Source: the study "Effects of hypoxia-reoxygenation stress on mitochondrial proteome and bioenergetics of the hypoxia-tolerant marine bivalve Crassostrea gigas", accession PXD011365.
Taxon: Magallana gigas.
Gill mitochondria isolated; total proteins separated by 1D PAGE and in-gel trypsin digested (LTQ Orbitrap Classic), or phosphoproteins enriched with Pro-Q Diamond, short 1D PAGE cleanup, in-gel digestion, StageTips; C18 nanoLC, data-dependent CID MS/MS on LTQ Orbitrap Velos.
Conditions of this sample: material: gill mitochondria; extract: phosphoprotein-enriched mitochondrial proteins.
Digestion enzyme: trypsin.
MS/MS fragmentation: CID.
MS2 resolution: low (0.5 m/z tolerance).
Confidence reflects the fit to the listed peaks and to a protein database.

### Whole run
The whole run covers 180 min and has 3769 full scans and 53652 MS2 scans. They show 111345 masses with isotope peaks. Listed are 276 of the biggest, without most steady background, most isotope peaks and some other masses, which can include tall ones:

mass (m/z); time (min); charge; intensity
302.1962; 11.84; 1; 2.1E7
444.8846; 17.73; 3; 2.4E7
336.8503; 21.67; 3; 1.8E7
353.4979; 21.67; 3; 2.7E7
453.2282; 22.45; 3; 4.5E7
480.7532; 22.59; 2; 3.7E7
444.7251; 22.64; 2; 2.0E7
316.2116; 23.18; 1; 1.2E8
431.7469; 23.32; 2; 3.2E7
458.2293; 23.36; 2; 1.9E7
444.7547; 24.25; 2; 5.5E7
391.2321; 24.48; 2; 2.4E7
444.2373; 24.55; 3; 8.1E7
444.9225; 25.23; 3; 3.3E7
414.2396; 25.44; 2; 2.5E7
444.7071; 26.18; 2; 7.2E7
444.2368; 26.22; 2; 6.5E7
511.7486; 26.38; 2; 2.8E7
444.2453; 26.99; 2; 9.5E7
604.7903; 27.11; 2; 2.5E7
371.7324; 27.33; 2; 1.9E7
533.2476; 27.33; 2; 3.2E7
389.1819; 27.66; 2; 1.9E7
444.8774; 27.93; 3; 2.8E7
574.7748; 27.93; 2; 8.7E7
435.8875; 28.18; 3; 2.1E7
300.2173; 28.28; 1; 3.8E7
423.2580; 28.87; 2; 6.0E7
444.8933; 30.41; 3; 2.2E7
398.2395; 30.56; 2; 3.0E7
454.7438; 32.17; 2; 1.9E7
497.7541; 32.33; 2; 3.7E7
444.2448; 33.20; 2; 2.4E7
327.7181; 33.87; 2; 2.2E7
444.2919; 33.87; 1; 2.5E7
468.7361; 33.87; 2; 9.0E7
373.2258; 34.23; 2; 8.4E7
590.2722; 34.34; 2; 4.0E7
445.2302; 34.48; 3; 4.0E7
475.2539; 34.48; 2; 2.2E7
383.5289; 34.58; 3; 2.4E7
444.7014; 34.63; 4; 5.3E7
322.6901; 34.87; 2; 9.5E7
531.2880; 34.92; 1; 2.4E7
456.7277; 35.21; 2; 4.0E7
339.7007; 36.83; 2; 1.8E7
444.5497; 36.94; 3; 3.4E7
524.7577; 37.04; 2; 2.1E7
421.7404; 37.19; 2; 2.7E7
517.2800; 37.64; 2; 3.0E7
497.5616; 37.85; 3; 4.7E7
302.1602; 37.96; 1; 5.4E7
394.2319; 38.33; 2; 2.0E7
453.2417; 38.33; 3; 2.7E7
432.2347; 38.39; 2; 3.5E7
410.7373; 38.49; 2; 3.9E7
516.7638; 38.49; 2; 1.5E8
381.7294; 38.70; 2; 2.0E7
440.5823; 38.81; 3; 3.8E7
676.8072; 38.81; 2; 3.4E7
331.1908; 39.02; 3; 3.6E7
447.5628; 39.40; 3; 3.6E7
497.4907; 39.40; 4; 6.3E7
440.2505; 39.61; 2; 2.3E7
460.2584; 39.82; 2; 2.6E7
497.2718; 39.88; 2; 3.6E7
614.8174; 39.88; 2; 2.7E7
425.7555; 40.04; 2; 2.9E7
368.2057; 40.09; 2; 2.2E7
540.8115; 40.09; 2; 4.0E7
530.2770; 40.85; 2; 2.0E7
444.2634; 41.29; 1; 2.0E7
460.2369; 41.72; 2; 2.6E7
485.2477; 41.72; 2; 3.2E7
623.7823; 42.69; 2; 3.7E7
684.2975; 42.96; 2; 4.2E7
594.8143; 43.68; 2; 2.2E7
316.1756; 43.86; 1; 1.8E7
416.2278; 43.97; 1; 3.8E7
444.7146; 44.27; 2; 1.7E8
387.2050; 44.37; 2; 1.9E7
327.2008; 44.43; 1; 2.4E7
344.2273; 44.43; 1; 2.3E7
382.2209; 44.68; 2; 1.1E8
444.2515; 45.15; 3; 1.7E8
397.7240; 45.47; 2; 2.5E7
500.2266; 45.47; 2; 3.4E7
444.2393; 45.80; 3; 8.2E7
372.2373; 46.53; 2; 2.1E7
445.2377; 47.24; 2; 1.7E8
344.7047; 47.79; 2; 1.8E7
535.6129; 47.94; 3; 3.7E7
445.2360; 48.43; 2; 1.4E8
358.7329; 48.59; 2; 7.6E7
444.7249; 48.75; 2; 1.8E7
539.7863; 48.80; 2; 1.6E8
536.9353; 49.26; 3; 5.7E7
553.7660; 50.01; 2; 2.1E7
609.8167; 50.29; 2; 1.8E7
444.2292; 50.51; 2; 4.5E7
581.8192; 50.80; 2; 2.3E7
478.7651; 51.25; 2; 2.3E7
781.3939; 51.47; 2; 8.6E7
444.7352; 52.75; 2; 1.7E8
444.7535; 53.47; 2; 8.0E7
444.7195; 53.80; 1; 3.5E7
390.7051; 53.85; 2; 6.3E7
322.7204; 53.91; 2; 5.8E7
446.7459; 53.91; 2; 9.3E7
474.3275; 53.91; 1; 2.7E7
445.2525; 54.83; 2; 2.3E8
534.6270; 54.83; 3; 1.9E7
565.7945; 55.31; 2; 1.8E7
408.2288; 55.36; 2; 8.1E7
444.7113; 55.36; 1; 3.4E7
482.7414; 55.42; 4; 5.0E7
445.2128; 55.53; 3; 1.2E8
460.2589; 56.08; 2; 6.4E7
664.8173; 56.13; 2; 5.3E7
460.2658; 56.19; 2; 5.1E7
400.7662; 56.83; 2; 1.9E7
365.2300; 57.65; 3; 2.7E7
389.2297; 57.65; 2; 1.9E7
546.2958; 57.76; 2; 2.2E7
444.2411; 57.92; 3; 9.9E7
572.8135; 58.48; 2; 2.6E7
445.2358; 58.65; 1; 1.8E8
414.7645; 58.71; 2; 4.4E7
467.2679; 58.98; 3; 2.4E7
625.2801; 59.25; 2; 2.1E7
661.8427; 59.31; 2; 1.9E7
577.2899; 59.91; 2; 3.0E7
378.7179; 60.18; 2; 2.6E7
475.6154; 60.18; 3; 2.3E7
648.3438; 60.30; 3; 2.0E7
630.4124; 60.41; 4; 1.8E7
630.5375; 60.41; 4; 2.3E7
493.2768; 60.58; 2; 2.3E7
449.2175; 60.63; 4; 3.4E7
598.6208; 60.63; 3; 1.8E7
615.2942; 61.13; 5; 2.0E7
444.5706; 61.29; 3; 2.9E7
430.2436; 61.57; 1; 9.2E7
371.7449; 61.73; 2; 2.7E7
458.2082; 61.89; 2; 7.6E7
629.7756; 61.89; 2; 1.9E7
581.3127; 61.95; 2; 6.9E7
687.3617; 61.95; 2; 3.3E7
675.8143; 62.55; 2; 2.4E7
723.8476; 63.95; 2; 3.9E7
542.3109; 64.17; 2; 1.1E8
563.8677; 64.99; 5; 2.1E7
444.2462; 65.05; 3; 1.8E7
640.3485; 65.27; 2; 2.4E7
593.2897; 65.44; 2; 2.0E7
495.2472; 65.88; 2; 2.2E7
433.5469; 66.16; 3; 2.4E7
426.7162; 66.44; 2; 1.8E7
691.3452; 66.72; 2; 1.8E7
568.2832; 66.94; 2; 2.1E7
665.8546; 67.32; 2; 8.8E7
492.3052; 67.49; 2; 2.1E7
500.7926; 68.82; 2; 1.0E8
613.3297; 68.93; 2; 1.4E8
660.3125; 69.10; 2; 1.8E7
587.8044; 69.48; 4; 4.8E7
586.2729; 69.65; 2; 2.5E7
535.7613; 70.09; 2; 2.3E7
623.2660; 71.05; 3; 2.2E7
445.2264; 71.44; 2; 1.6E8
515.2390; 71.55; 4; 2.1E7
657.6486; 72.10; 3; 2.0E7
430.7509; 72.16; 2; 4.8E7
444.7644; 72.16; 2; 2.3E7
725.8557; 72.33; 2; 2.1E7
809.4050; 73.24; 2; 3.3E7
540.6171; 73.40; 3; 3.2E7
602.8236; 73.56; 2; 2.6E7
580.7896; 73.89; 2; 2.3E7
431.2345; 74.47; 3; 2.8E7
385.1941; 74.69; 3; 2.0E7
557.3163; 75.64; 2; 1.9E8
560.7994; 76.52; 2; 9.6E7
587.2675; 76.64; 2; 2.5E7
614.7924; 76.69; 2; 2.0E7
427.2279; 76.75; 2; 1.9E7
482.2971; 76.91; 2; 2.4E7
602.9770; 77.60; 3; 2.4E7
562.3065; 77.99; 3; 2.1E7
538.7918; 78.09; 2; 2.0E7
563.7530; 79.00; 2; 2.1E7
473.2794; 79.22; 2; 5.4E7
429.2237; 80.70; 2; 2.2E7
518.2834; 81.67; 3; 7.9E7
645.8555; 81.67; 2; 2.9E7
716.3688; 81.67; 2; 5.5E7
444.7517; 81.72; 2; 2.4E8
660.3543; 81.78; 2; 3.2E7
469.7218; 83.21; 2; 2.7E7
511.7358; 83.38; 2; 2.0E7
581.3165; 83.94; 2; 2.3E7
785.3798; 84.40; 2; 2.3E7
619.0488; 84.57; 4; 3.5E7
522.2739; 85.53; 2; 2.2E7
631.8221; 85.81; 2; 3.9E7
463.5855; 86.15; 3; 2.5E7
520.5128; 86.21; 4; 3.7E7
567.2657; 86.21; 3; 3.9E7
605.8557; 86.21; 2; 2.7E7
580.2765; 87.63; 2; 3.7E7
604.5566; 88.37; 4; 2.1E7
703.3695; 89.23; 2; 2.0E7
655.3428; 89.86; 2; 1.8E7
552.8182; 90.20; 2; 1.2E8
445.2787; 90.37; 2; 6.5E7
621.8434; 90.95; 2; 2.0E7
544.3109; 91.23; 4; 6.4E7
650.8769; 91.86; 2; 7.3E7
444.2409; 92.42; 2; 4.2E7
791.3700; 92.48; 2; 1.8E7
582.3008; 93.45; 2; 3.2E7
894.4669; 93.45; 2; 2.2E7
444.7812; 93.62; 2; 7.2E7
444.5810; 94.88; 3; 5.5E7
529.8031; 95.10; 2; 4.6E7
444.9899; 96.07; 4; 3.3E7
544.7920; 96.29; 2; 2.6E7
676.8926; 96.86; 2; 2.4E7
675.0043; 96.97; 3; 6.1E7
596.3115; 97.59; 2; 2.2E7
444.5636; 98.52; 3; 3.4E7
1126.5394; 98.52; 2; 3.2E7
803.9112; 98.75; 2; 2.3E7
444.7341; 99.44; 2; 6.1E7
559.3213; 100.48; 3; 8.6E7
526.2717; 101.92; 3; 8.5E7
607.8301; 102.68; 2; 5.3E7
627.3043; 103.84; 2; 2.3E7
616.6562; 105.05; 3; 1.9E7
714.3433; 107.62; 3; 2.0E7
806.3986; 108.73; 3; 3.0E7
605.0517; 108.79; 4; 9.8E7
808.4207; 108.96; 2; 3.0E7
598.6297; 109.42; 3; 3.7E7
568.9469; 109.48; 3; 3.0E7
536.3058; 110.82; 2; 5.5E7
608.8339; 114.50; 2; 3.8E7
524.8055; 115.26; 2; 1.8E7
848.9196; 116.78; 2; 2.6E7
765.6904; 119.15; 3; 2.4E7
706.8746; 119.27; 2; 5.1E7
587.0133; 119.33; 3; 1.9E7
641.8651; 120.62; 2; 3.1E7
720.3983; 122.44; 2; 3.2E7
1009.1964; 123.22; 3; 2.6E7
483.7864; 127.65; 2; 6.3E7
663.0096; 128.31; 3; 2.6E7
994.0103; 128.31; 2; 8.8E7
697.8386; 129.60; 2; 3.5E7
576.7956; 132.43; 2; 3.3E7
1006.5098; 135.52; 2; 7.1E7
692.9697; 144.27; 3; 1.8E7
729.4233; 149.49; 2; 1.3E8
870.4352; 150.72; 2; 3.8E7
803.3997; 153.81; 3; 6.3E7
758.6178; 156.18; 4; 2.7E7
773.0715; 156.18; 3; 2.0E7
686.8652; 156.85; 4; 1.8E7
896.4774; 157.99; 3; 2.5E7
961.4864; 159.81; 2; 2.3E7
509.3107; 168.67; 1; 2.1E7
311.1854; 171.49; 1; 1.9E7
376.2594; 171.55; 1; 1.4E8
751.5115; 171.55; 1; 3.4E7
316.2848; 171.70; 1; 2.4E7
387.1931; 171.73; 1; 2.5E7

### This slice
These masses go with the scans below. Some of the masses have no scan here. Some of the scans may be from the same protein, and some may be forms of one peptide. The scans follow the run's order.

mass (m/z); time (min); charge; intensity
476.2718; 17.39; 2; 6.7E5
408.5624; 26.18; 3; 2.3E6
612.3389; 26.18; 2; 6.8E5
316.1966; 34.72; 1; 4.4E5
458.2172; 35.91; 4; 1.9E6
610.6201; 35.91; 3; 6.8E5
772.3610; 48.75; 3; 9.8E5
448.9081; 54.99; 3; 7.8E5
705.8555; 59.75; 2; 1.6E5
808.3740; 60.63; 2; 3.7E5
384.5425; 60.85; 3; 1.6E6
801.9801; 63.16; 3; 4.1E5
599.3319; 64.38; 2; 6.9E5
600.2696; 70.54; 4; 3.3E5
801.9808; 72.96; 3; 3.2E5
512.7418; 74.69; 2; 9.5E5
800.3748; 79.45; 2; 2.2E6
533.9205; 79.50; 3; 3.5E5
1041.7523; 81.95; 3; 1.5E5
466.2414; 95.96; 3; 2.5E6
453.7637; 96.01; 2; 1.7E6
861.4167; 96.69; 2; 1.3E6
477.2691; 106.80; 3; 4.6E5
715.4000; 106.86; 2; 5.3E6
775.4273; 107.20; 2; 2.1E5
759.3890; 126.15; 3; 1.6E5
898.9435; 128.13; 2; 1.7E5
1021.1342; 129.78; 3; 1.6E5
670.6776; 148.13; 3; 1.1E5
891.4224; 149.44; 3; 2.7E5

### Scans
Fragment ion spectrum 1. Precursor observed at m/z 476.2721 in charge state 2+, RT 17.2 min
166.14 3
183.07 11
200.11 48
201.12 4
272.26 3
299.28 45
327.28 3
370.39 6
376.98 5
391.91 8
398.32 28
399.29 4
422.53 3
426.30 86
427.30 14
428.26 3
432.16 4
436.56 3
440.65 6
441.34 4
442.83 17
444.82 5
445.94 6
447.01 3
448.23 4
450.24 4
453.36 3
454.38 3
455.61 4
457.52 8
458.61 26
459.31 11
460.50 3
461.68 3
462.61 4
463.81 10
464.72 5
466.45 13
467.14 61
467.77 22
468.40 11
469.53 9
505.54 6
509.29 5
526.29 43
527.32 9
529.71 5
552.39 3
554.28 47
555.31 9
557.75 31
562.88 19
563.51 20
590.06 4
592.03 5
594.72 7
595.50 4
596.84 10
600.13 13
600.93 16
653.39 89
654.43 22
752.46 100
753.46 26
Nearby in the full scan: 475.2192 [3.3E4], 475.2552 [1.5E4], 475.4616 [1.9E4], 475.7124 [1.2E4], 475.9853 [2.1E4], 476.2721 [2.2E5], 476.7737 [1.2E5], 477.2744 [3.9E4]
Interpreted peaks: 272.26 y2+, 426.30 y4+, 554.28 y5+, 653.39 y6+, 752.46 y7+, 200.11 b2+, 299.28 b3+, 398.32 b4+, 526.29 b5+, 183.07 b2-NH3+, 509.29 b5-NH3+, 467.14 parent-H2O++, 399.29 b4+ isotope, 427.30 y4+ isotope, 527.32 b5+ isotope, 555.31 y5+ isotope, 654.43 y6+ isotope, 753.46 y7+ isotope
Sequence: AQVVQPGPR, probability 99%
Protein: NADH:ubiquinone oxidoreductase-like 20kDa subunit domain-containing protein (A0A8W8I0K2, Magallana gigas)

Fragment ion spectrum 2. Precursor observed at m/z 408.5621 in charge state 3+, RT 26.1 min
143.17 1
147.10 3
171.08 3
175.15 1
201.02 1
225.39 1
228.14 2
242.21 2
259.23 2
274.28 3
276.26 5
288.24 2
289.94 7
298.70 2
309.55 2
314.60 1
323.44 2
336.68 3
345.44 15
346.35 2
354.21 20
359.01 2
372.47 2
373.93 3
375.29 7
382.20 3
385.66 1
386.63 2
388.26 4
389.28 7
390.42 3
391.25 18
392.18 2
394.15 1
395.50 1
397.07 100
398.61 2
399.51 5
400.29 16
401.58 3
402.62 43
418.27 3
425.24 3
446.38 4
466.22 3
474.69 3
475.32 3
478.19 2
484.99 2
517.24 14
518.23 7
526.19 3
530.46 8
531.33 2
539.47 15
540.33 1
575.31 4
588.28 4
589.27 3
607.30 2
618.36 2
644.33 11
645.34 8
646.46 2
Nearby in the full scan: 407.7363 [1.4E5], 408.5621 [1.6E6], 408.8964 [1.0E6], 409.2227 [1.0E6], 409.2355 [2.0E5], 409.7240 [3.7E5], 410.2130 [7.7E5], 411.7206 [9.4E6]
Interpreted peaks: 147.10 y1+, 276.26 y2+, 389.28 y3+, 517.24 y4+, 373.93 y6++, 478.19 b4+, 354.21 b6++, 418.27 b7++, 539.47 b9++, 345.44 b6-H2O++, 530.46 b9-H2O++, 402.62 parent-H2O+++
Sequence: VHLQTQQLEK, probability 99%
Protein: Mitochondrial dicarboxylate carrier (A0A8W8LGV1, Magallana gigas)

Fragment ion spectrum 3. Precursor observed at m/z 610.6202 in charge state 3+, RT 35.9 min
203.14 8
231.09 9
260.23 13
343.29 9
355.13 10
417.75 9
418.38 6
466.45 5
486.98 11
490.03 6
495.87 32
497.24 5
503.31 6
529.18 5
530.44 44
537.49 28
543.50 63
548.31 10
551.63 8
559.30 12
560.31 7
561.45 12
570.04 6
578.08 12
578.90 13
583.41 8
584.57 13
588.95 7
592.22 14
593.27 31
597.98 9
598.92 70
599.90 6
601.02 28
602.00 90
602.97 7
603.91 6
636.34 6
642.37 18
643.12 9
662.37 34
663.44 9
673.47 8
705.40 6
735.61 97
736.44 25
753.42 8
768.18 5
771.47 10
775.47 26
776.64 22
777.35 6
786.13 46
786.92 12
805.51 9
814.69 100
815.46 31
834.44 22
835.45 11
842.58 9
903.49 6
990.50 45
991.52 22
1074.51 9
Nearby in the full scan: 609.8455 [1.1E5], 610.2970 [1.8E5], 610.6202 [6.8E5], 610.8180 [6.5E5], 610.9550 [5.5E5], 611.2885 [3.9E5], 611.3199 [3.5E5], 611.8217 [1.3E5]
Interpreted peaks: 260.23 y2+, 834.44 y7+, 417.75 y7++, 530.44 y9++, 598.92 y10++, 642.37 y11++, 735.61 y12++, 814.69 y14++, 543.50 y14+++, 203.14 b2+, 771.47 b7+, 842.58 b15++, 805.51 y14-H2O++, 343.29 b4-H2O+, 529.18 b5-H2O+, 753.42 b7-H2O+, 786.13 y13++ or b14++, 835.45 y7+ isotope
Sequence: SDGTWSHPKPSC[Carbamidomethyl]TEIK, probability 99%
Protein: Sushi, von Willebrand factor type A, EGF and pentraxin domain-containing protein 1 (A0A8W8JQB4, Magallana gigas)

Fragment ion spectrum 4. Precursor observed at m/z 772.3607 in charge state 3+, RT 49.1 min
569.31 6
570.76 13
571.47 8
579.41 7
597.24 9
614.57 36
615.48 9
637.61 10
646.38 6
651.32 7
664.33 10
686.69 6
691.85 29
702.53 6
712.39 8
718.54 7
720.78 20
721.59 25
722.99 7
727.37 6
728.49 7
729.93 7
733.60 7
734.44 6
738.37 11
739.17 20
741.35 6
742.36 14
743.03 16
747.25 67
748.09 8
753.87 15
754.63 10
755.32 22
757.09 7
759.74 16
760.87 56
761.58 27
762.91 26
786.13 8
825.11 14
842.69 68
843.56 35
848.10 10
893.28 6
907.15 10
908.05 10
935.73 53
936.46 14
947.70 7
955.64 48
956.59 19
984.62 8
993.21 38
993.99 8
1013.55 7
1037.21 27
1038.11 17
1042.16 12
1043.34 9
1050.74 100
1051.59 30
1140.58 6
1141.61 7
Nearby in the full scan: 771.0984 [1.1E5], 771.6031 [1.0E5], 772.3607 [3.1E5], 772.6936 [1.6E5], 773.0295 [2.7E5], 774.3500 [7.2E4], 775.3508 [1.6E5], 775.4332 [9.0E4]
Interpreted peaks: -
Sequence: no reliable match

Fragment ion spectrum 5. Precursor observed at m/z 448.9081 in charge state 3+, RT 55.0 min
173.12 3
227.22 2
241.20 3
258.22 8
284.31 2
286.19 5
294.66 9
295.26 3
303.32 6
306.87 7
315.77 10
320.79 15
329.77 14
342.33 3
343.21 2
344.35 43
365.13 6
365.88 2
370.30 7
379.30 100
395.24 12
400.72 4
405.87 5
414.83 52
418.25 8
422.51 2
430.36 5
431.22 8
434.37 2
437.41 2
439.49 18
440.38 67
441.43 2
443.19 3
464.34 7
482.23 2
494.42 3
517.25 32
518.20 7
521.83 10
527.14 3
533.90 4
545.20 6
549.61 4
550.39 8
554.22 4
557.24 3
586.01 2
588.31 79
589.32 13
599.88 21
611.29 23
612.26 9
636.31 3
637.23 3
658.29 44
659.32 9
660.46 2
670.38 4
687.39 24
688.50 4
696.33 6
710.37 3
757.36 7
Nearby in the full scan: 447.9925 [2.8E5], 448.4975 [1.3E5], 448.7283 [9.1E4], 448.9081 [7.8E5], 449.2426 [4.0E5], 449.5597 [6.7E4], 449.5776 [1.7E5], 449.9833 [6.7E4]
Interpreted peaks: 418.25 y4+, 517.25 y5+, 588.31 y6+, 294.66 y6++, 687.39 y7+, 344.35 y7++, 400.72 y8++, 545.20 b5+, 658.29 b6+, 329.77 b6++, 757.36 b7+, 379.30 b7++, 414.83 b8++, 521.83 b10++, 599.88 b12++, 320.79 b6-H2O++, 518.20 y5+ isotope, 589.32 y6+ isotope, 659.32 b6+ isotope, 688.50 y7+ isotope
Sequence: RN[Deamidated]GESLVAVDGVK, probability 95%
Protein: Sushi, von Willebrand factor type A, EGF and pentraxin domain-containing protein 1 (A0A8W8JQB4, Magallana gigas)

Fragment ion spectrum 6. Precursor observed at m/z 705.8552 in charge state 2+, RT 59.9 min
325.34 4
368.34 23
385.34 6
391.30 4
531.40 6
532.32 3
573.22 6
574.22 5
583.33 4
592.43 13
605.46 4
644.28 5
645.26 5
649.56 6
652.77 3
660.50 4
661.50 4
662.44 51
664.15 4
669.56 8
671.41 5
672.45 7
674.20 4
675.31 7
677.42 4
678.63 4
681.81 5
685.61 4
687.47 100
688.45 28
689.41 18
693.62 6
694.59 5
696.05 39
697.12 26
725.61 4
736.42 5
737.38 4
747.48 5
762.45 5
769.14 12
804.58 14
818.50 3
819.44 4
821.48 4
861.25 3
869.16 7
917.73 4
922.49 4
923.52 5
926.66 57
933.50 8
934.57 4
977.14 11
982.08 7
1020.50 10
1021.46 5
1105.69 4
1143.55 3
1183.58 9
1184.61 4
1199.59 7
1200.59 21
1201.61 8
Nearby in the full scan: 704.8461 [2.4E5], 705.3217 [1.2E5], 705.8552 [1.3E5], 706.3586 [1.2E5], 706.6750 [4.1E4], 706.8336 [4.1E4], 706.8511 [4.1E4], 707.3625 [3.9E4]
Interpreted peaks: 675.31 y5+, 762.45 y6+, 933.50 y8+, 1020.50 y9+, 1183.58 y10+, 592.43 y10++, 391.30 b3+, 736.42 b7+, 934.57 y8+ isotope, 1184.61 y10+ isotope
Sequence: INYSGNSC[Propionamide]QLLK, probability 35%
Protein: Sushi, von Willebrand factor type A, EGF and pentraxin domain-containing protein 1 (A0A8W8JQB4, Magallana gigas), if the peptide is right

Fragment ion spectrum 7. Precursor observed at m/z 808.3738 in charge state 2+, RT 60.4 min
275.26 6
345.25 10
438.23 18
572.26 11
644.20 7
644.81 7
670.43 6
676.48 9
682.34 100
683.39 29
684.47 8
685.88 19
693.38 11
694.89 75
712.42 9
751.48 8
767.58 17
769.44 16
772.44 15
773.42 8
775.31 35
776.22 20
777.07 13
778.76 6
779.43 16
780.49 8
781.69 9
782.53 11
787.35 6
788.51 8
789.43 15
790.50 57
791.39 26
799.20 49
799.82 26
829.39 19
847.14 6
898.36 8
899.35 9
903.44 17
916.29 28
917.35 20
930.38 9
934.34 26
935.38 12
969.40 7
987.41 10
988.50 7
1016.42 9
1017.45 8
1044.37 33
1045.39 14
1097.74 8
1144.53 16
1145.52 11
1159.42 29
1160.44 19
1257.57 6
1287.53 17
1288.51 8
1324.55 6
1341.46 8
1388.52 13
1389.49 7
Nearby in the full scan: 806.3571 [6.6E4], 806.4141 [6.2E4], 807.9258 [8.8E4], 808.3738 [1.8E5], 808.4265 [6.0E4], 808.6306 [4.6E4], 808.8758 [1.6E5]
Interpreted peaks: 275.26 y2+, 438.23 y3+, 682.34 y5+, 829.39 y6+, 930.38 y7+, 987.41 y8+, 1044.37 y9+, 1159.42 y10+, 1287.53 y11+, 644.20 y11++, 1388.52 y12+, 694.89 y12++, 751.48 y13++, 572.26 b5+, 787.35 b8+, 934.34 b9+, 1341.46 b12+, 969.40 y8-H2O+, 685.88 y12-H2O++, 916.29 b9-H2O+, 1324.55 b12-NH3+, 799.20 parent-H2O++, 683.39 y5+ isotope, 935.38 b9+ isotope, 988.50 y8+ isotope, 1045.39 y9+ isotope, 1288.51 y11+ isotope, 1389.49 y12+ isotope
Sequence: NLTQDGGTM[Oxidation]PFYQK, probability 99%
Protein: Mitochondrial dicarboxylate carrier (A0A8W8LGV1, Magallana gigas)

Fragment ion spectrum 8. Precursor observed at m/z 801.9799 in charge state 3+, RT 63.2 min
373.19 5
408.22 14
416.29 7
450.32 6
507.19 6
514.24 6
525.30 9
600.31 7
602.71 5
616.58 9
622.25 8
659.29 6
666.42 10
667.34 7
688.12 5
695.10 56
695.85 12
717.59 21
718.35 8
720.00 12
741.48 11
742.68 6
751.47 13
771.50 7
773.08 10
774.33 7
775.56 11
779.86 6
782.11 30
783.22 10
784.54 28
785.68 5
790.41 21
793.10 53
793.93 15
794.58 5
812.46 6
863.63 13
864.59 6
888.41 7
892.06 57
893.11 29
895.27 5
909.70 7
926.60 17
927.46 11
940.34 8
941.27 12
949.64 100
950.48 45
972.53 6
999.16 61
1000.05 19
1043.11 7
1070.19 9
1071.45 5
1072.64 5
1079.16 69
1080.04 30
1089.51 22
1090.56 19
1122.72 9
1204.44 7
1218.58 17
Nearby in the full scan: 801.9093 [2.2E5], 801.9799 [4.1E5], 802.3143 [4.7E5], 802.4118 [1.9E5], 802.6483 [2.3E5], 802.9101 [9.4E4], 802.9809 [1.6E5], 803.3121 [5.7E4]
Interpreted peaks: 450.32 y3+, 751.47 y6+, 888.41 y7+, 717.59 y12++, 782.11 y13++, 863.63 y14++, 892.06 y15++, 949.64 y16++, 999.16 y17++, 666.42 y17+++, 1079.16 y18++, 720.00 y18+++, 1122.72 y19++, 408.22 b3+, 507.19 b4+, 622.25 b5+, 695.10 b12++
Sequence: C[Carbamidomethyl]SC[Carbamidomethyl]VDGYEGSLC[Carbamidomethyl]QHSVDE[Methyl]C[Carbamidomethyl]K, probability 55% or C[Carbamidomethyl]SC[Carbamidomethyl]VDGYEGSLC[Carbamidomethyl]QHSVD[Methyl]EC[Carbamidomethyl]K, probability 30%
Protein: Sushi, von Willebrand factor type A, EGF and pentraxin domain-containing protein 1 (A0A8W8JQB4, Magallana gigas)

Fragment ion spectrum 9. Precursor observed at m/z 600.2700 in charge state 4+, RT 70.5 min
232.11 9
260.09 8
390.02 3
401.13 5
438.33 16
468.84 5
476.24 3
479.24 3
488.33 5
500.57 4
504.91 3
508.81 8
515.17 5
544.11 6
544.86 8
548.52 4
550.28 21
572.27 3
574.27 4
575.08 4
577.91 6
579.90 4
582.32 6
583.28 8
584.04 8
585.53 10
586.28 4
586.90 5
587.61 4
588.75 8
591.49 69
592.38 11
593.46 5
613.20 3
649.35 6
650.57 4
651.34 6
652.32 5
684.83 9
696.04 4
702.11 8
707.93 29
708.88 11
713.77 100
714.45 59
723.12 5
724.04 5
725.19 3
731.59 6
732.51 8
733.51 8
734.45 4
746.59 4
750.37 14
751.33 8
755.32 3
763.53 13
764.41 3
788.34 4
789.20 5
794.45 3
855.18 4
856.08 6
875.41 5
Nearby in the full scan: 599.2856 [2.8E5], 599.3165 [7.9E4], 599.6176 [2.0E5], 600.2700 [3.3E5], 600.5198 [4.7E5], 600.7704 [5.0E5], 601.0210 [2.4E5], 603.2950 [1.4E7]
Interpreted peaks: 550.28 y4+, 649.35 y5+, 750.37 y6+, 733.51 y11++, 684.83 y16+++, 713.77 y17+++, 260.09 b2+, 585.53 y9-H2O++, 232.11 a2+, 751.33 y6+ isotope
Sequence: C[Carbamidomethyl]VSTLKDEYDNHWTVTNC[Carbamidomethyl]R, probability 99%
Protein: Sushi, von Willebrand factor type A, EGF and pentraxin domain-containing protein 1 (A0A8W8JQB4, Magallana gigas)

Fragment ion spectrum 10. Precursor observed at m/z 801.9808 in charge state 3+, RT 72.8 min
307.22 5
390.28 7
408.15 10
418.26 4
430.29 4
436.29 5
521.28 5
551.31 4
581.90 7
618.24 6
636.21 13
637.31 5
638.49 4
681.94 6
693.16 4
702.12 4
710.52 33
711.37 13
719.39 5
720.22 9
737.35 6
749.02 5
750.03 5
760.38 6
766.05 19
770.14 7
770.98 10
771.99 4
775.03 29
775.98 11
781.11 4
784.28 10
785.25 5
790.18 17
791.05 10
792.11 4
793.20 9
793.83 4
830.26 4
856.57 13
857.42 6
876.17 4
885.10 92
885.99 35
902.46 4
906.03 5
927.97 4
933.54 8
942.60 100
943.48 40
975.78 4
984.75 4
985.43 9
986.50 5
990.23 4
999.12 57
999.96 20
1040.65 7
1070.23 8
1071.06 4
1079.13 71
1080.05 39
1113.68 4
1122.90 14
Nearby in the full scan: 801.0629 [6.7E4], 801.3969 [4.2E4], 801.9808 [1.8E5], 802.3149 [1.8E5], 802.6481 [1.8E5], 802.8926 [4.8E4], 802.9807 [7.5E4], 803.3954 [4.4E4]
Interpreted peaks: 307.22 y2+, 436.29 y3+, 551.31 y4+, 737.35 y6+, 681.94 y11++, 710.52 y12++, 775.03 y13++, 885.10 y15++, 942.60 y16++, 1079.13 y18++, 1122.90 y19++, 521.28 b4+, 636.21 b5+, 418.26 y3-H2O+, 719.39 y6-H2O+, 933.54 y16-H2O++, 618.24 b5-H2O+, 766.05 b13++ or y13-H2O++, 637.31 b5+ isotope
Sequence: C[Carbamidomethyl]SC[Propionamide]VDGYEGSLC[Carbamidomethyl]QHSVDEC[Carbamidomethyl]K, probability 75%
Protein: Sushi, von Willebrand factor type A, EGF and pentraxin domain-containing protein 1 (A0A8W8JQB4, Magallana gigas), if the peptide is right

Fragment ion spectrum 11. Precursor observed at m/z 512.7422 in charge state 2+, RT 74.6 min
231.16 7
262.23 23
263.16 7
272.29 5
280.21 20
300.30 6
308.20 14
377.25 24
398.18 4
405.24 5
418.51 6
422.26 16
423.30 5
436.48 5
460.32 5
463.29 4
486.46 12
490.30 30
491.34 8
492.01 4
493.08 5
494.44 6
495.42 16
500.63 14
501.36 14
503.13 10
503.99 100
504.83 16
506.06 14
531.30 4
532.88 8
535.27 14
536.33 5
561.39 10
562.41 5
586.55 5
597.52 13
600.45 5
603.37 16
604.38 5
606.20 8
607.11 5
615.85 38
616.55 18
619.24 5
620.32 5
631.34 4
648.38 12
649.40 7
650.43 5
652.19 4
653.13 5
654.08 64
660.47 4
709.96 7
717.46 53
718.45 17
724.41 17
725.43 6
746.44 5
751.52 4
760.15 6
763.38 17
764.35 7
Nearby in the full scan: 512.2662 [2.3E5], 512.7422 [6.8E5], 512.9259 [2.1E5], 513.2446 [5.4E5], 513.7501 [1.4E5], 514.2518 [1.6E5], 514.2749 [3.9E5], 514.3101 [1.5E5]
Interpreted peaks: 262.23 y2+, 377.25 y3+, 490.30 y4+, 603.37 y5+, 717.46 y6+, 308.20 b2+, 422.26 b3+, 535.27 b4+, 648.38 b5+, 763.38 b6+, 405.24 b3-NH3+, 631.34 b5-NH3+, 746.44 b6-NH3+, 280.21 a2+, 503.99 parent-H2O++, 423.30 b3+ isotope, 491.34 y4+ isotope, 536.33 b4+ isotope, 604.38 y5+ isotope, 718.45 y6+ isotope, 764.35 b6+ isotope
Sequence: C[Carbamidomethyl]FNLIDDK, probability 99%
Protein: Sushi, von Willebrand factor type A, EGF and pentraxin domain-containing protein 1 (A0A8W8JQB4, Magallana gigas) (or a close relative)

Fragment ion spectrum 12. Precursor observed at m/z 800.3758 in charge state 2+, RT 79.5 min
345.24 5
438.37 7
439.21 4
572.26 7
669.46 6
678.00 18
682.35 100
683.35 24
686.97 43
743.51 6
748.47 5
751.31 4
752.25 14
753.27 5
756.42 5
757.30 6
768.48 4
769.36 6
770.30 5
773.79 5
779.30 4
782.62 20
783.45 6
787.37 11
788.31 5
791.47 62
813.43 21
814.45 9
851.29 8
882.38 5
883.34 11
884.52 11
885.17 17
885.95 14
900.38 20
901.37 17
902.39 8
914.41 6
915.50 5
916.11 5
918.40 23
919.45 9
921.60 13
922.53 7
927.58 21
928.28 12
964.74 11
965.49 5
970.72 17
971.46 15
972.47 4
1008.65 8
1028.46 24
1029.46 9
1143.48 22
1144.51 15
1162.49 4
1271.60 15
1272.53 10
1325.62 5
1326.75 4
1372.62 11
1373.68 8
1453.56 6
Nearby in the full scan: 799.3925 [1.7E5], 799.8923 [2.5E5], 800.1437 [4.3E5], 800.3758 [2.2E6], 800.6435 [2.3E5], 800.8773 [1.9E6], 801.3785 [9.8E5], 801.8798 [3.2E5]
Relative to scan 7, this peptide measures about 16.00 Da lighter. The peaks in common include that scan's b5+, b8+, y3+ and y5+. Moved by the same mass: scan 7's b9+ to 918.40, b12+ to 1325.62, y6+ to 813.43, y7+ to 914.41, y8+ to 971.46.
Interpreted peaks: 438.37 y3+, 682.35 y5+, 813.43 y6+, 914.41 y7+, 971.46 y8+, 1028.46 y9+, 1143.48 y10+, 1271.60 y11+, 1372.62 y12+, 686.97 y12++, 743.51 y13++, 572.26 b5+, 787.37 b8+, 918.40 b9+, 1162.49 b11+, 1325.62 b12+, 1453.56 b13+, 678.00 y12-H2O++, 769.36 b8-H2O+, 900.38 b9-H2O+, 791.47 parent-H2O++, 683.35 y5+ isotope, 788.31 b8+ isotope, 814.45 y6+ isotope, 915.50 y7+ isotope, 919.45 b9+ isotope, 972.47 y8+ isotope, 1029.46 y9+ isotope, 1272.53 y11+ isotope, 1326.75 b12+ isotope, 1373.68 y12+ isotope
Sequence: NLTQDGGTMPFYQK, probability 99%
Protein: Mitochondrial dicarboxylate carrier (A0A8W8LGV1, Magallana gigas)

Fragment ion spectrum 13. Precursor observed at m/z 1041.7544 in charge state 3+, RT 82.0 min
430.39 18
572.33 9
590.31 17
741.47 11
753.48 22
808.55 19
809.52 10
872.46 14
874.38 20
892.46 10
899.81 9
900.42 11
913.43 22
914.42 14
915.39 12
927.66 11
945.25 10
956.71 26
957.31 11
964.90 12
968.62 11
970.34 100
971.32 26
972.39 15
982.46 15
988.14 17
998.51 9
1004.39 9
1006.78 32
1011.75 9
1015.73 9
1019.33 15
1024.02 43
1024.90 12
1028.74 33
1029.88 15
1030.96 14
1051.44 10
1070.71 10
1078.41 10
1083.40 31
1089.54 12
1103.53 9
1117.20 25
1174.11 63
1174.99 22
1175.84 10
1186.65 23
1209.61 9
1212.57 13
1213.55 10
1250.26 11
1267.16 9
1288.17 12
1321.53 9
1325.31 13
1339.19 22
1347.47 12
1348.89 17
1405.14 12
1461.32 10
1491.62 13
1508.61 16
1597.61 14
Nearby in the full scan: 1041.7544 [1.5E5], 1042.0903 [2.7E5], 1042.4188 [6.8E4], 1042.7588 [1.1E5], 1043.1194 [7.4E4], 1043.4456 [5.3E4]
Interpreted peaks: 430.39 y4+, 590.31 y5+, 753.48 y6+, 913.43 y7+, 970.34 y8+, 1083.40 y9+, 1212.57 y10+, 808.55 y13++, 872.46 y14++, 964.90 y16++, 1117.20 y19++, 1174.11 y20++, 1461.32 y25++, 1051.44 b9+, 1508.61 b14+, 1347.47 b23++, 572.33 y5-H2O+, 874.38 b8-NH3+, 914.42 y7+ isotope, 971.32 y8+ isotope, 1213.55 y10+ isotope
Sequence: TTLC[Carbamidomethyl]STLNC[Carbamidomethyl]GSNAQC[Carbamidomethyl]NEEIGC[Carbamidomethyl]YC[Carbamidomethyl]PEGK, probability 99%
Protein: a variant or close relative of Sushi, von Willebrand factor type A, EGF and pentraxin domain-containing protein 1 (A0A8W8JQB4, Magallana gigas)

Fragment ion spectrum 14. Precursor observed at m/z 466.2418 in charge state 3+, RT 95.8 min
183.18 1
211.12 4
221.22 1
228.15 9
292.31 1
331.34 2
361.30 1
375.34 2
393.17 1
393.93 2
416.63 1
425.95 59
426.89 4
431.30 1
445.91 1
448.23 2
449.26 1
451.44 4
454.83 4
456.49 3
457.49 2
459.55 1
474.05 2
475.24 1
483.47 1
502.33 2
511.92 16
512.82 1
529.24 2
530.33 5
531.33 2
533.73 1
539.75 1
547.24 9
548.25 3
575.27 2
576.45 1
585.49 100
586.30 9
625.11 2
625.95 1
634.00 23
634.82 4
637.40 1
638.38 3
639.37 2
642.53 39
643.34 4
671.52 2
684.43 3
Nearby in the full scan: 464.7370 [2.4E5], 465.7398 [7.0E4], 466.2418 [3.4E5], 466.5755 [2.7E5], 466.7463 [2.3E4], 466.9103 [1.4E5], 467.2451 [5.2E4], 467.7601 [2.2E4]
Interpreted peaks: 425.95 y7++, 511.92 y9++, 585.49 y10++, 642.53 y11++, 228.15 b2+, 547.24 b5+, 211.12 b2-NH3+, 530.33 b5-NH3+, 531.33 b5-NH3+ isotope, 548.25 b5+ isotope
Sequence: LNFGDFKEDLAK, probability 99%
Protein: Mitochondrial dicarboxylate carrier (A0A8W8LGV1, Magallana gigas)

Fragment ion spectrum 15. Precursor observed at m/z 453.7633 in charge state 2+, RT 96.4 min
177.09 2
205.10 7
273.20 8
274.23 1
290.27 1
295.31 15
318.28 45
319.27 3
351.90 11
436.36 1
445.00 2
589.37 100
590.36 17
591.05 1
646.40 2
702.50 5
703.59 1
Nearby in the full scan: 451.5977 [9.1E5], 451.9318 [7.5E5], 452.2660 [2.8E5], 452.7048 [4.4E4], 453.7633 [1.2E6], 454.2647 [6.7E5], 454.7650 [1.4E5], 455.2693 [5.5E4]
Interpreted peaks: 274.23 y2+, 589.37 y5+, 295.31 y5++, 702.50 y6+, 351.90 y6++, 205.10 b2+, 318.28 b3+, 177.09 a2+, 590.36 y5+ isotope, 703.59 y6+ isotope
Sequence: GFIPAFVR, probability 90%
Protein: Mitochondrial dicarboxylate carrier (A0A8W8LGV1, Magallana gigas)

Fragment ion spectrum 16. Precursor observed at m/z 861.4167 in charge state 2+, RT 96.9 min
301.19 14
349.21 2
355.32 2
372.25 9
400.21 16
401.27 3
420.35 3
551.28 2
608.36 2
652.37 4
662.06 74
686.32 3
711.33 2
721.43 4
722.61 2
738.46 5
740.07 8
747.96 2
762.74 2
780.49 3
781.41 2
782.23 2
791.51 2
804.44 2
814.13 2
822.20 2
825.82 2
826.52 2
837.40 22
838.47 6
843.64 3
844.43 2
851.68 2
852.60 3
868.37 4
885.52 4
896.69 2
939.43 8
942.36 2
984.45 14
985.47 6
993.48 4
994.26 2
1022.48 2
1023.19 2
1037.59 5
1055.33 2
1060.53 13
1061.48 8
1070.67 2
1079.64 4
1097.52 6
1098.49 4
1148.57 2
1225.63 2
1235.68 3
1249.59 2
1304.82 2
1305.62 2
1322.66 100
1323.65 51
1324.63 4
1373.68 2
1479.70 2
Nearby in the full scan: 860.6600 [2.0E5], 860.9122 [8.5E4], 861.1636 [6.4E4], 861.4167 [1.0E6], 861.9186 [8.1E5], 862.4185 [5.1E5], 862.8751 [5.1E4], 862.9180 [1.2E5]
Interpreted peaks: 349.21 y3+, 420.35 y4+, 551.28 y5+, 652.37 y6+, 780.49 y8+, 837.40 y9+, 984.45 y10+, 1097.52 y11+, 1225.63 y12+, 1322.66 y13+, 662.06 y13++, 740.07 y15++, 301.19 b3+, 400.21 b4+, 738.46 b7+, 885.52 b8+, 942.36 b9+, 1373.68 b14+, 1079.64 y11-H2O+, 721.43 b7-NH3+, 868.37 b8-NH3+, 372.25 a4+, 852.60 parent-H2O++, 401.27 b4+ isotope, 722.61 b7-NH3+ isotope, 781.41 y8+ isotope, 838.47 y9+ isotope, 985.47 y10+ isotope, 1098.49 y11+ isotope, 1323.65 y13+ isotope
Sequence: NEGVPQLFGGATMASSR, probability 99%
Protein: Mitochondrial dicarboxylate carrier (A0A8W8LGV1, Magallana gigas)

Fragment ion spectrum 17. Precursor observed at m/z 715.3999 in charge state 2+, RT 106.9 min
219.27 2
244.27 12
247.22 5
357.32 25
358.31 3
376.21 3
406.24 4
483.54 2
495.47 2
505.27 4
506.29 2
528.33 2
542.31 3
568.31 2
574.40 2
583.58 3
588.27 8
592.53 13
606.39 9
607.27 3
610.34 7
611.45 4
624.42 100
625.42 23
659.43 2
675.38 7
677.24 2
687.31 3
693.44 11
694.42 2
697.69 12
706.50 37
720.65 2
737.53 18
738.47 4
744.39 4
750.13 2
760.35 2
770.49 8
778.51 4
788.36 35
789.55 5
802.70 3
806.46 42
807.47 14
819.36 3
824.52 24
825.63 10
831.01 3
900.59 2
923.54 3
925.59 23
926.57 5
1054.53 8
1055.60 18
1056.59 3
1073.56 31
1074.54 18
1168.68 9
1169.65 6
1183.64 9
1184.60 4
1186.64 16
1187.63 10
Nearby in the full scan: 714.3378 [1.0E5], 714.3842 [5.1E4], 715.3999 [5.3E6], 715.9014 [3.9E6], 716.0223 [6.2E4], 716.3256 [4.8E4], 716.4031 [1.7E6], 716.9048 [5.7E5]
Interpreted peaks: 244.27 y2+, 357.32 y3+, 624.42 y6+, 737.53 y7+, 824.52 y8+, 925.59 y9+, 1054.53 y10+, 1183.64 y11+, 592.53 y11++, 247.22 b2+, 376.21 b3+, 505.27 b4+, 606.39 b5+, 693.44 b6+, 806.46 b7+, 1073.56 b10+, 1186.64 b11+, 588.27 b5-H2O+, 675.38 b6-H2O+, 788.36 b7-H2O+, 1055.60 b10-H2O+, 1168.68 b11-H2O+, 219.27 a2+, 778.51 a7+, 706.50 parent-H2O++, 607.27 b5+ isotope, 625.42 y6+ isotope, 694.42 b6+ isotope, 738.47 y7+ isotope, 789.55 b7-H2O+ isotope, 825.63 y8+ isotope, 926.57 y9+ isotope, 1074.54 b10+ isotope, 1184.60 y11+ isotope, 1187.63 b11+ isotope
Sequence: VFEETSLPGILPK, probability 99%
Protein: Sushi, von Willebrand factor type A, EGF and pentraxin domain-containing protein 1 (A0A8W8JQB4, Magallana gigas)

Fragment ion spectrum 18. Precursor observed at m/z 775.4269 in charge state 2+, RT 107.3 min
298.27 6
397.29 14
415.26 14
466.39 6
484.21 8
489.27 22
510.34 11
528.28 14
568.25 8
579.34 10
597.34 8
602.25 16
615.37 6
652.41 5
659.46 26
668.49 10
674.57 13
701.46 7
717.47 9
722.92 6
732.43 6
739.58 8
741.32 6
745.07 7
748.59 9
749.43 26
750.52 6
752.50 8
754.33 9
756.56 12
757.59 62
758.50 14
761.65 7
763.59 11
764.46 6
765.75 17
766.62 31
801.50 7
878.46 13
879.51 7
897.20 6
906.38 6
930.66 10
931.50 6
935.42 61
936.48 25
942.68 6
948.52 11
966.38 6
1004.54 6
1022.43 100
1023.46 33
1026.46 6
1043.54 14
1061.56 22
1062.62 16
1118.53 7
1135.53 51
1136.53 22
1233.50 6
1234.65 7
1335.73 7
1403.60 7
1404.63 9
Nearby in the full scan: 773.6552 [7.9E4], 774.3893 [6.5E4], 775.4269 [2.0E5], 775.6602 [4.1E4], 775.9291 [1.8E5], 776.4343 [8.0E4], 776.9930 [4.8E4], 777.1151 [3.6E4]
Interpreted peaks: 489.27 y5+, 602.25 y6+, 749.43 y7+, 878.46 y8+, 935.42 y9+, 1022.43 y10+, 1135.53 y11+, 568.25 y11++, 1234.65 y12+, 1335.73 y13+, 668.49 y13++, 415.26 b4+, 528.28 b5+, 615.37 b6+, 801.50 b8+, 948.52 b9+, 1061.56 b10+, 1233.50 b12+, 1403.60 b14+, 732.43 y7-NH3+, 1004.54 y10-H2O+, 659.46 y13-H2O++, 298.27 b3-H2O+, 397.29 b4-H2O+, 510.34 b5-H2O+, 597.34 b6-H2O+, 1043.54 b10-H2O+, 766.62 parent-H2O++, 750.52 y7+ isotope, 879.51 y8+ isotope, 936.48 y9+ isotope, 1023.46 y10+ isotope, 1062.62 b10+ isotope, 1136.53 y11+ isotope
Sequence: ITTVISGEFIGDGLK, probability 99%
Protein: Sushi, von Willebrand factor type A, EGF and pentraxin domain-containing protein 1 (A0A8W8JQB4, Magallana gigas)

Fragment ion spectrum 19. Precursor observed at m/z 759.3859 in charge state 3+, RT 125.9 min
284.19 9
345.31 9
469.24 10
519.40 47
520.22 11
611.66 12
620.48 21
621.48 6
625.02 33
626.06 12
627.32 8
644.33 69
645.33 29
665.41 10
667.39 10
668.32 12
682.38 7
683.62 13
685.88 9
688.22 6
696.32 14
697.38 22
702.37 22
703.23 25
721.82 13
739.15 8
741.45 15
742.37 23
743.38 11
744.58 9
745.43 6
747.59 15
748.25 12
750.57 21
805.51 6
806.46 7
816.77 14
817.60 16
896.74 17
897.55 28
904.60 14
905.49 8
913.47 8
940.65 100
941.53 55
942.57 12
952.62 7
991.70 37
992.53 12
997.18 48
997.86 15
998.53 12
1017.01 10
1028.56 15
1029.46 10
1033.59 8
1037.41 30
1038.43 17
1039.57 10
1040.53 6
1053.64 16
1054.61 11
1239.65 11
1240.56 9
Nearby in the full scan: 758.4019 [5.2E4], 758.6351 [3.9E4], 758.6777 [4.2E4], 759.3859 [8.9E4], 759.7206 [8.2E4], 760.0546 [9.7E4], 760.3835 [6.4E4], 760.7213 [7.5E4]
Interpreted peaks: 667.39 y5+, 1037.41 y8+, 519.40 y8++, 625.02 y10++, 682.38 y11++, 816.77 y13++, 997.18 y16++, 1053.64 y17++, 284.19 b3+, 644.33 b6+, 913.47 b8+, 1028.56 b9+, 1239.65 b11+, 620.48 b11++, 805.51 b14++, 952.62 b16++, 1017.01 b17++, 940.65 y15++ or y7+, 645.33 b6+ isotope, 1029.46 b9+ isotope, 1038.43 y8+ isotope, 1240.56 b11+ isotope
Sequence: GLLLSC[Carbamidomethyl]IRDPNPC[Propionamide]VFFEPK, probability 70%
Protein: 2-oxoisovalerate dehydrogenase subunit beta, mitochondrial (CGI_10011089, K1QL54, Magallana gigas), if the peptide is right

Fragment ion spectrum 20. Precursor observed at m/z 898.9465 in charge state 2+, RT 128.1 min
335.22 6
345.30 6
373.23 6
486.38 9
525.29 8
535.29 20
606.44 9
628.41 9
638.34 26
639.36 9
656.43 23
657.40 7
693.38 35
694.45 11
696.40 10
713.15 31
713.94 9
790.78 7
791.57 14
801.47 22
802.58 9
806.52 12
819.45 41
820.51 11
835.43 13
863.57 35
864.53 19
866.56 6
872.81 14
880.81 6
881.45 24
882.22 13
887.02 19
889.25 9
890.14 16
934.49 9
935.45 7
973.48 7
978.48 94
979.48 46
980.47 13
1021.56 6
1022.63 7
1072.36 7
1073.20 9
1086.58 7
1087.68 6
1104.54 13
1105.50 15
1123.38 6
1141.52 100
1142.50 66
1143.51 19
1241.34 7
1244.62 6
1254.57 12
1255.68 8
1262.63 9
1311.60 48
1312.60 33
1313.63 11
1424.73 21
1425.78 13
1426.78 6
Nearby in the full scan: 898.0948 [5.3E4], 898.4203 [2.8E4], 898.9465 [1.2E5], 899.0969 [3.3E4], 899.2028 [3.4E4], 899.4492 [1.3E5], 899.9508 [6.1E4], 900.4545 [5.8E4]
Interpreted peaks: 335.22 y2+, 535.29 y4+, 606.44 y5+, 693.38 y6+, 806.52 y7+, 863.57 y8+, 978.48 y9+, 1141.52 y10+, 1254.57 y11+, 1311.60 y12+, 1424.73 y13+, 713.15 y13++, 373.23 b4+, 486.38 b5+, 656.43 b7+, 819.45 b8+, 934.49 b9+, 1104.54 b11+, 1262.63 b13+, 525.29 b6-H2O+, 638.34 b7-H2O+, 801.47 b8-H2O+, 973.48 b10-H2O+, 1086.58 b11-H2O+, 1244.62 b13-H2O+, 345.30 a4+, 628.41 a7+, 890.14 parent-H2O++, 639.36 b7-H2O+ isotope, 657.40 b7+ isotope, 694.45 y6+ isotope, 802.58 b8-H2O+ isotope, 820.51 b8+ isotope, 864.53 y8+ isotope, 979.48 y9+ isotope, 1142.50 y10+ isotope, 1255.68 y11+ isotope, 1312.60 y12+ isotope, 1425.78 y13+ isotope
Sequence: TDGVLGLYN[Deamidated]GLSASIC[Carbamidomethyl]R, probability 99%
Protein: Mitochondrial dicarboxylate carrier (A0A8W8LGV1, Magallana gigas)

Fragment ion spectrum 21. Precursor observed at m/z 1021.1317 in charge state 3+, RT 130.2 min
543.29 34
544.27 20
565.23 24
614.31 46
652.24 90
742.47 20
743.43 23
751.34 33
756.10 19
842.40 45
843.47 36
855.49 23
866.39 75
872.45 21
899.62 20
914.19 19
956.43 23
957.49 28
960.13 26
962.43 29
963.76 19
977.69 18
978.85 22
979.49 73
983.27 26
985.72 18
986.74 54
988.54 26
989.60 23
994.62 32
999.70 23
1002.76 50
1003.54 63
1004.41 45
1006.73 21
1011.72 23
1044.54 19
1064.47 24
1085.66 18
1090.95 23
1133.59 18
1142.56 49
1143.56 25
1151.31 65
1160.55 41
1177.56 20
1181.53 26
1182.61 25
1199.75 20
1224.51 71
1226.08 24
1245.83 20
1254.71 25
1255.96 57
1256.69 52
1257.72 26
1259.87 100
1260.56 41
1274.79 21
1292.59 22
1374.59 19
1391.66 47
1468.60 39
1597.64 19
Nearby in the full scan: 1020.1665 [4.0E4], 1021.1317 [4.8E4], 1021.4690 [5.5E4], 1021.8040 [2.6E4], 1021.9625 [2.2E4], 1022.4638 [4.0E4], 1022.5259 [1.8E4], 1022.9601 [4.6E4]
Interpreted peaks: 543.29 y5+, 742.47 y7+, 855.49 y8+, 956.43 y9+, 1142.56 y10+, 983.27 y17++, 1151.31 y20++, 1160.55 b21++, 1259.87 b23++, 743.43 b8-H2O+, 1044.54 b19-H2O++, 614.31 y6+ or b7+, 1224.51 y21++ or b22++, 1143.56 y10+ isotope
Sequence: GTPGSITM[Oxidation]TSFDNN[Deamidated]AFC[Carbamidomethyl]TWTIQAPVGDR, probability 40% or GTPGSITM[Oxidation]TSFDN[Deamidated]NAFC[Carbamidomethyl]TWTIQAPVGDR, probability 40% or GTPGSITM[Oxidation]TSFDNNAFC[Carbamidomethyl]TWTIQAPVGDR picked at isotope +1, probability 10%
Protein: Sushi, von Willebrand factor type A, EGF and pentraxin domain-containing protein 1 (A0A8W8JQB4, Magallana gigas)

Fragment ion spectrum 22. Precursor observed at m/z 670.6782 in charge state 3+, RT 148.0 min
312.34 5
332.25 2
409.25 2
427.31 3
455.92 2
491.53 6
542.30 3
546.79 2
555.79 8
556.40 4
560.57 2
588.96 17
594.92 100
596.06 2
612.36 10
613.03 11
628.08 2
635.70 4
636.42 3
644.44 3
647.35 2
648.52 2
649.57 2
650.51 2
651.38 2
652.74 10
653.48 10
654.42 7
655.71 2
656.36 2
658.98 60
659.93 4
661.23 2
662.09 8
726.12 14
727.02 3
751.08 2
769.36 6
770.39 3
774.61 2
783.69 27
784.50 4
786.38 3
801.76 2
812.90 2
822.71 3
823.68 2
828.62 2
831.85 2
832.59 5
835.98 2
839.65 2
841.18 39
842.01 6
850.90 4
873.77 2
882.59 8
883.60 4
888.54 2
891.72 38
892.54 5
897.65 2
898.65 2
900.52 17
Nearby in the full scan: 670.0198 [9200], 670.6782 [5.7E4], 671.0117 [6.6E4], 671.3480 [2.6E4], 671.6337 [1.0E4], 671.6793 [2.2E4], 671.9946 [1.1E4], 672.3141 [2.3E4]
Interpreted peaks: 491.53 y8++, 555.79 y9++, 612.36 y10++, 726.12 y12++, 783.69 y13++, 841.18 y14++, 891.72 y15++, 594.92 y15+++, 900.52 b8+, 769.36 b7-H2O+
Sequence: EVTDDNLLEAWHEVLVK, probability 99%
Protein: Rab GTPase-activating protein 1 (A0A8W8LJL2, Magallana gigas)

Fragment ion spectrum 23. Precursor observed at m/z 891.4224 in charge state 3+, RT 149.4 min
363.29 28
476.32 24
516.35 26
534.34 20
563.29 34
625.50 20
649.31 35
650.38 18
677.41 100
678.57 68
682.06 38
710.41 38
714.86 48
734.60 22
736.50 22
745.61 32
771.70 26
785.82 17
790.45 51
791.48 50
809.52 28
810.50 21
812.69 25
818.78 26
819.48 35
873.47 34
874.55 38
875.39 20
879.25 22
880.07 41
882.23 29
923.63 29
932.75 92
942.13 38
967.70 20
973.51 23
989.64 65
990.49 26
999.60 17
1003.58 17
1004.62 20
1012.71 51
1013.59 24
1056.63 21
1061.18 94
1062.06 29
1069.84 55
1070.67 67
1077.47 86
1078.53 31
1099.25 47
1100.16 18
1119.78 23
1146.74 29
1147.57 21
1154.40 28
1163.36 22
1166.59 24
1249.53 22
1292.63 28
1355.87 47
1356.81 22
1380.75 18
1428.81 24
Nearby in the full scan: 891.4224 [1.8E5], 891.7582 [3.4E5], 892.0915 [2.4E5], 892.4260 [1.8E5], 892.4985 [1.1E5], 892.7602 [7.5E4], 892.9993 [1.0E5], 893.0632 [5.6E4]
Interpreted peaks: 363.29 y3+, 476.32 y4+, 563.29 y5+, 677.41 y6+, 790.45 y7+, 1077.47 y9+, 1292.63 y11+, 932.75 y16++, 1012.71 y17++, 1069.84 y18++, 1119.78 y19++, 1163.36 y20++, 534.34 b5+, 649.31 b6+, 1166.59 b10+, 1380.75 b12+, 734.60 b13++, 942.13 b16++, 1099.25 b19++, 923.63 y16-H2O++, 1003.58 y17-H2O++, 516.35 b5-H2O+, 1249.53 b11-H2O+, 625.50 b11-H2O++, 682.06 b12-H2O++, 989.64 b17-H2O++, 1146.74 b20-H2O++, 650.38 b6+ isotope, 1078.53 y9+ isotope
Sequence: AEFSVDC[Carbamidomethyl]PM[Oxidation]LTLSQWTINSLTDK, probability 99%
Protein: Sushi, von Willebrand factor type A, EGF and pentraxin domain-containing protein 1 (A0A8W8JQB4, Magallana gigas)

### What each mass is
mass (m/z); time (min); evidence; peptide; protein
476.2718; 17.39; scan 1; AQVVQPGPR; NADH:ubiquinone oxidoreductase-like 20kDa subunit domain-containing protein (A0A8W8I0K2)
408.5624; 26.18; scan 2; VHLQTQQLEK; Mitochondrial dicarboxylate carrier (A0A8W8LGV1)
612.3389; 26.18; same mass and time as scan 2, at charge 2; VHLQTQQLEK; Mitochondrial dicarboxylate carrier (A0A8W8LGV1)
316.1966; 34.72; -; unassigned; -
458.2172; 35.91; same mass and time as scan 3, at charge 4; SDGTWSHPKPSC[Carbamidomethyl]TEIK; Sushi, von Willebrand factor type A, EGF and pentraxin domain-containing protein 1 (A0A8W8JQB4)
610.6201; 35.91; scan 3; SDGTWSHPKPSC[Carbamidomethyl]TEIK; Sushi, von Willebrand factor type A, EGF and pentraxin domain-containing protein 1 (A0A8W8JQB4)
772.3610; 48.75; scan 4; unassigned; -
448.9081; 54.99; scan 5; RN[Deamidated]GESLVAVDGVK; Sushi, von Willebrand factor type A, EGF and pentraxin domain-containing protein 1 (A0A8W8JQB4)
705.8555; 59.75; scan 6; INYSGNSC[Propionamide]QLLK (only a guess); Sushi, von Willebrand factor type A, EGF and pentraxin domain-containing protein 1 (A0A8W8JQB4), if the peptide is right
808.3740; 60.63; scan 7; NLTQDGGTM[Oxidation]PFYQK; Mitochondrial dicarboxylate carrier (A0A8W8LGV1)
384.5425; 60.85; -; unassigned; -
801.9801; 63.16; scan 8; C[Carbamidomethyl]SC[Carbamidomethyl]VDGYEGSLC[Carbamidomethyl]QHSVDE[Methyl]C[Carbamidomethyl]K (site uncertain); Sushi, von Willebrand factor type A, EGF and pentraxin domain-containing protein 1 (A0A8W8JQB4)
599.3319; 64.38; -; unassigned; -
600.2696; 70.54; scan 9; C[Carbamidomethyl]VSTLKDEYDNHWTVTNC[Carbamidomethyl]R; Sushi, von Willebrand factor type A, EGF and pentraxin domain-containing protein 1 (A0A8W8JQB4)
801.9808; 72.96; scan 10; C[Carbamidomethyl]SC[Propionamide]VDGYEGSLC[Carbamidomethyl]QHSVDEC[Carbamidomethyl]K (uncertain); Sushi, von Willebrand factor type A, EGF and pentraxin domain-containing protein 1 (A0A8W8JQB4), if the peptide is right
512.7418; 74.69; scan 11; C[Carbamidomethyl]FNLIDDK; Sushi, von Willebrand factor type A, EGF and pentraxin domain-containing protein 1 (A0A8W8JQB4) (or a close relative)
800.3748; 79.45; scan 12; NLTQDGGTMPFYQK; Mitochondrial dicarboxylate carrier (A0A8W8LGV1)
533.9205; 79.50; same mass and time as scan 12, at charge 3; NLTQDGGTMPFYQK; Mitochondrial dicarboxylate carrier (A0A8W8LGV1)
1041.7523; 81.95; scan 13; TTLC[Carbamidomethyl]STLNC[Carbamidomethyl]GSNAQC[Carbamidomethyl]NEEIGC[Carbamidomethyl]YC[Carbamidomethyl]PEGK; a variant or close relative of Sushi, von Willebrand factor type A, EGF and pentraxin domain-containing protein 1 (A0A8W8JQB4)
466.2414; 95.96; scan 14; LNFGDFKEDLAK; Mitochondrial dicarboxylate carrier (A0A8W8LGV1)
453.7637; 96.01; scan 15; GFIPAFVR; Mitochondrial dicarboxylate carrier (A0A8W8LGV1)
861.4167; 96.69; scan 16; NEGVPQLFGGATMASSR; Mitochondrial dicarboxylate carrier (A0A8W8LGV1)
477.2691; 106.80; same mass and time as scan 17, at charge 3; VFEETSLPGILPK; Sushi, von Willebrand factor type A, EGF and pentraxin domain-containing protein 1 (A0A8W8JQB4)
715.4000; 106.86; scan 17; VFEETSLPGILPK; Sushi, von Willebrand factor type A, EGF and pentraxin domain-containing protein 1 (A0A8W8JQB4)
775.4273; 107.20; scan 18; ITTVISGEFIGDGLK; Sushi, von Willebrand factor type A, EGF and pentraxin domain-containing protein 1 (A0A8W8JQB4)
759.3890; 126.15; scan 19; GLLLSC[Carbamidomethyl]IRDPNPC[Propionamide]VFFEPK (uncertain); 2-oxoisovalerate dehydrogenase subunit beta, mitochondrial (K1QL54), if the peptide is right
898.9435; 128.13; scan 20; TDGVLGLYN[Deamidated]GLSASIC[Carbamidomethyl]R; Mitochondrial dicarboxylate carrier (A0A8W8LGV1)
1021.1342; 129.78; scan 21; GTPGSITM[Oxidation]TSFDNN[Deamidated]AFC[Carbamidomethyl]TWTIQAPVGDR (uncertain); Sushi, von Willebrand factor type A, EGF and pentraxin domain-containing protein 1 (A0A8W8JQB4)
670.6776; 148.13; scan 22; EVTDDNLLEAWHEVLVK; Rab GTPase-activating protein 1 (A0A8W8LJL2)
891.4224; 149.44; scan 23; AEFSVDC[Carbamidomethyl]PM[Oxidation]LTLSQWTINSLTDK; Sushi, von Willebrand factor type A, EGF and pentraxin domain-containing protein 1 (A0A8W8JQB4)

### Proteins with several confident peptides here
- Scans 2, 7, 12, 14, 15, 16 and 20: 6 peptides of Mitochondrial dicarboxylate carrier (A0A8W8LGV1, Magallana gigas). These scans cover residues 33-42, 55-71, 89-102, 154-170, 256-263 and 280-291 of its 293 residues.
- Scans 3, 5, 8, 9, 11, 13, 17, 18, 21 and 23: 10 peptides of Sushi, von Willebrand factor type A, EGF and pentraxin domain-containing protein 1 (A0A8W8JQB4, Magallana gigas) or of its close relatives. Scans 6 and 10 may belong here too.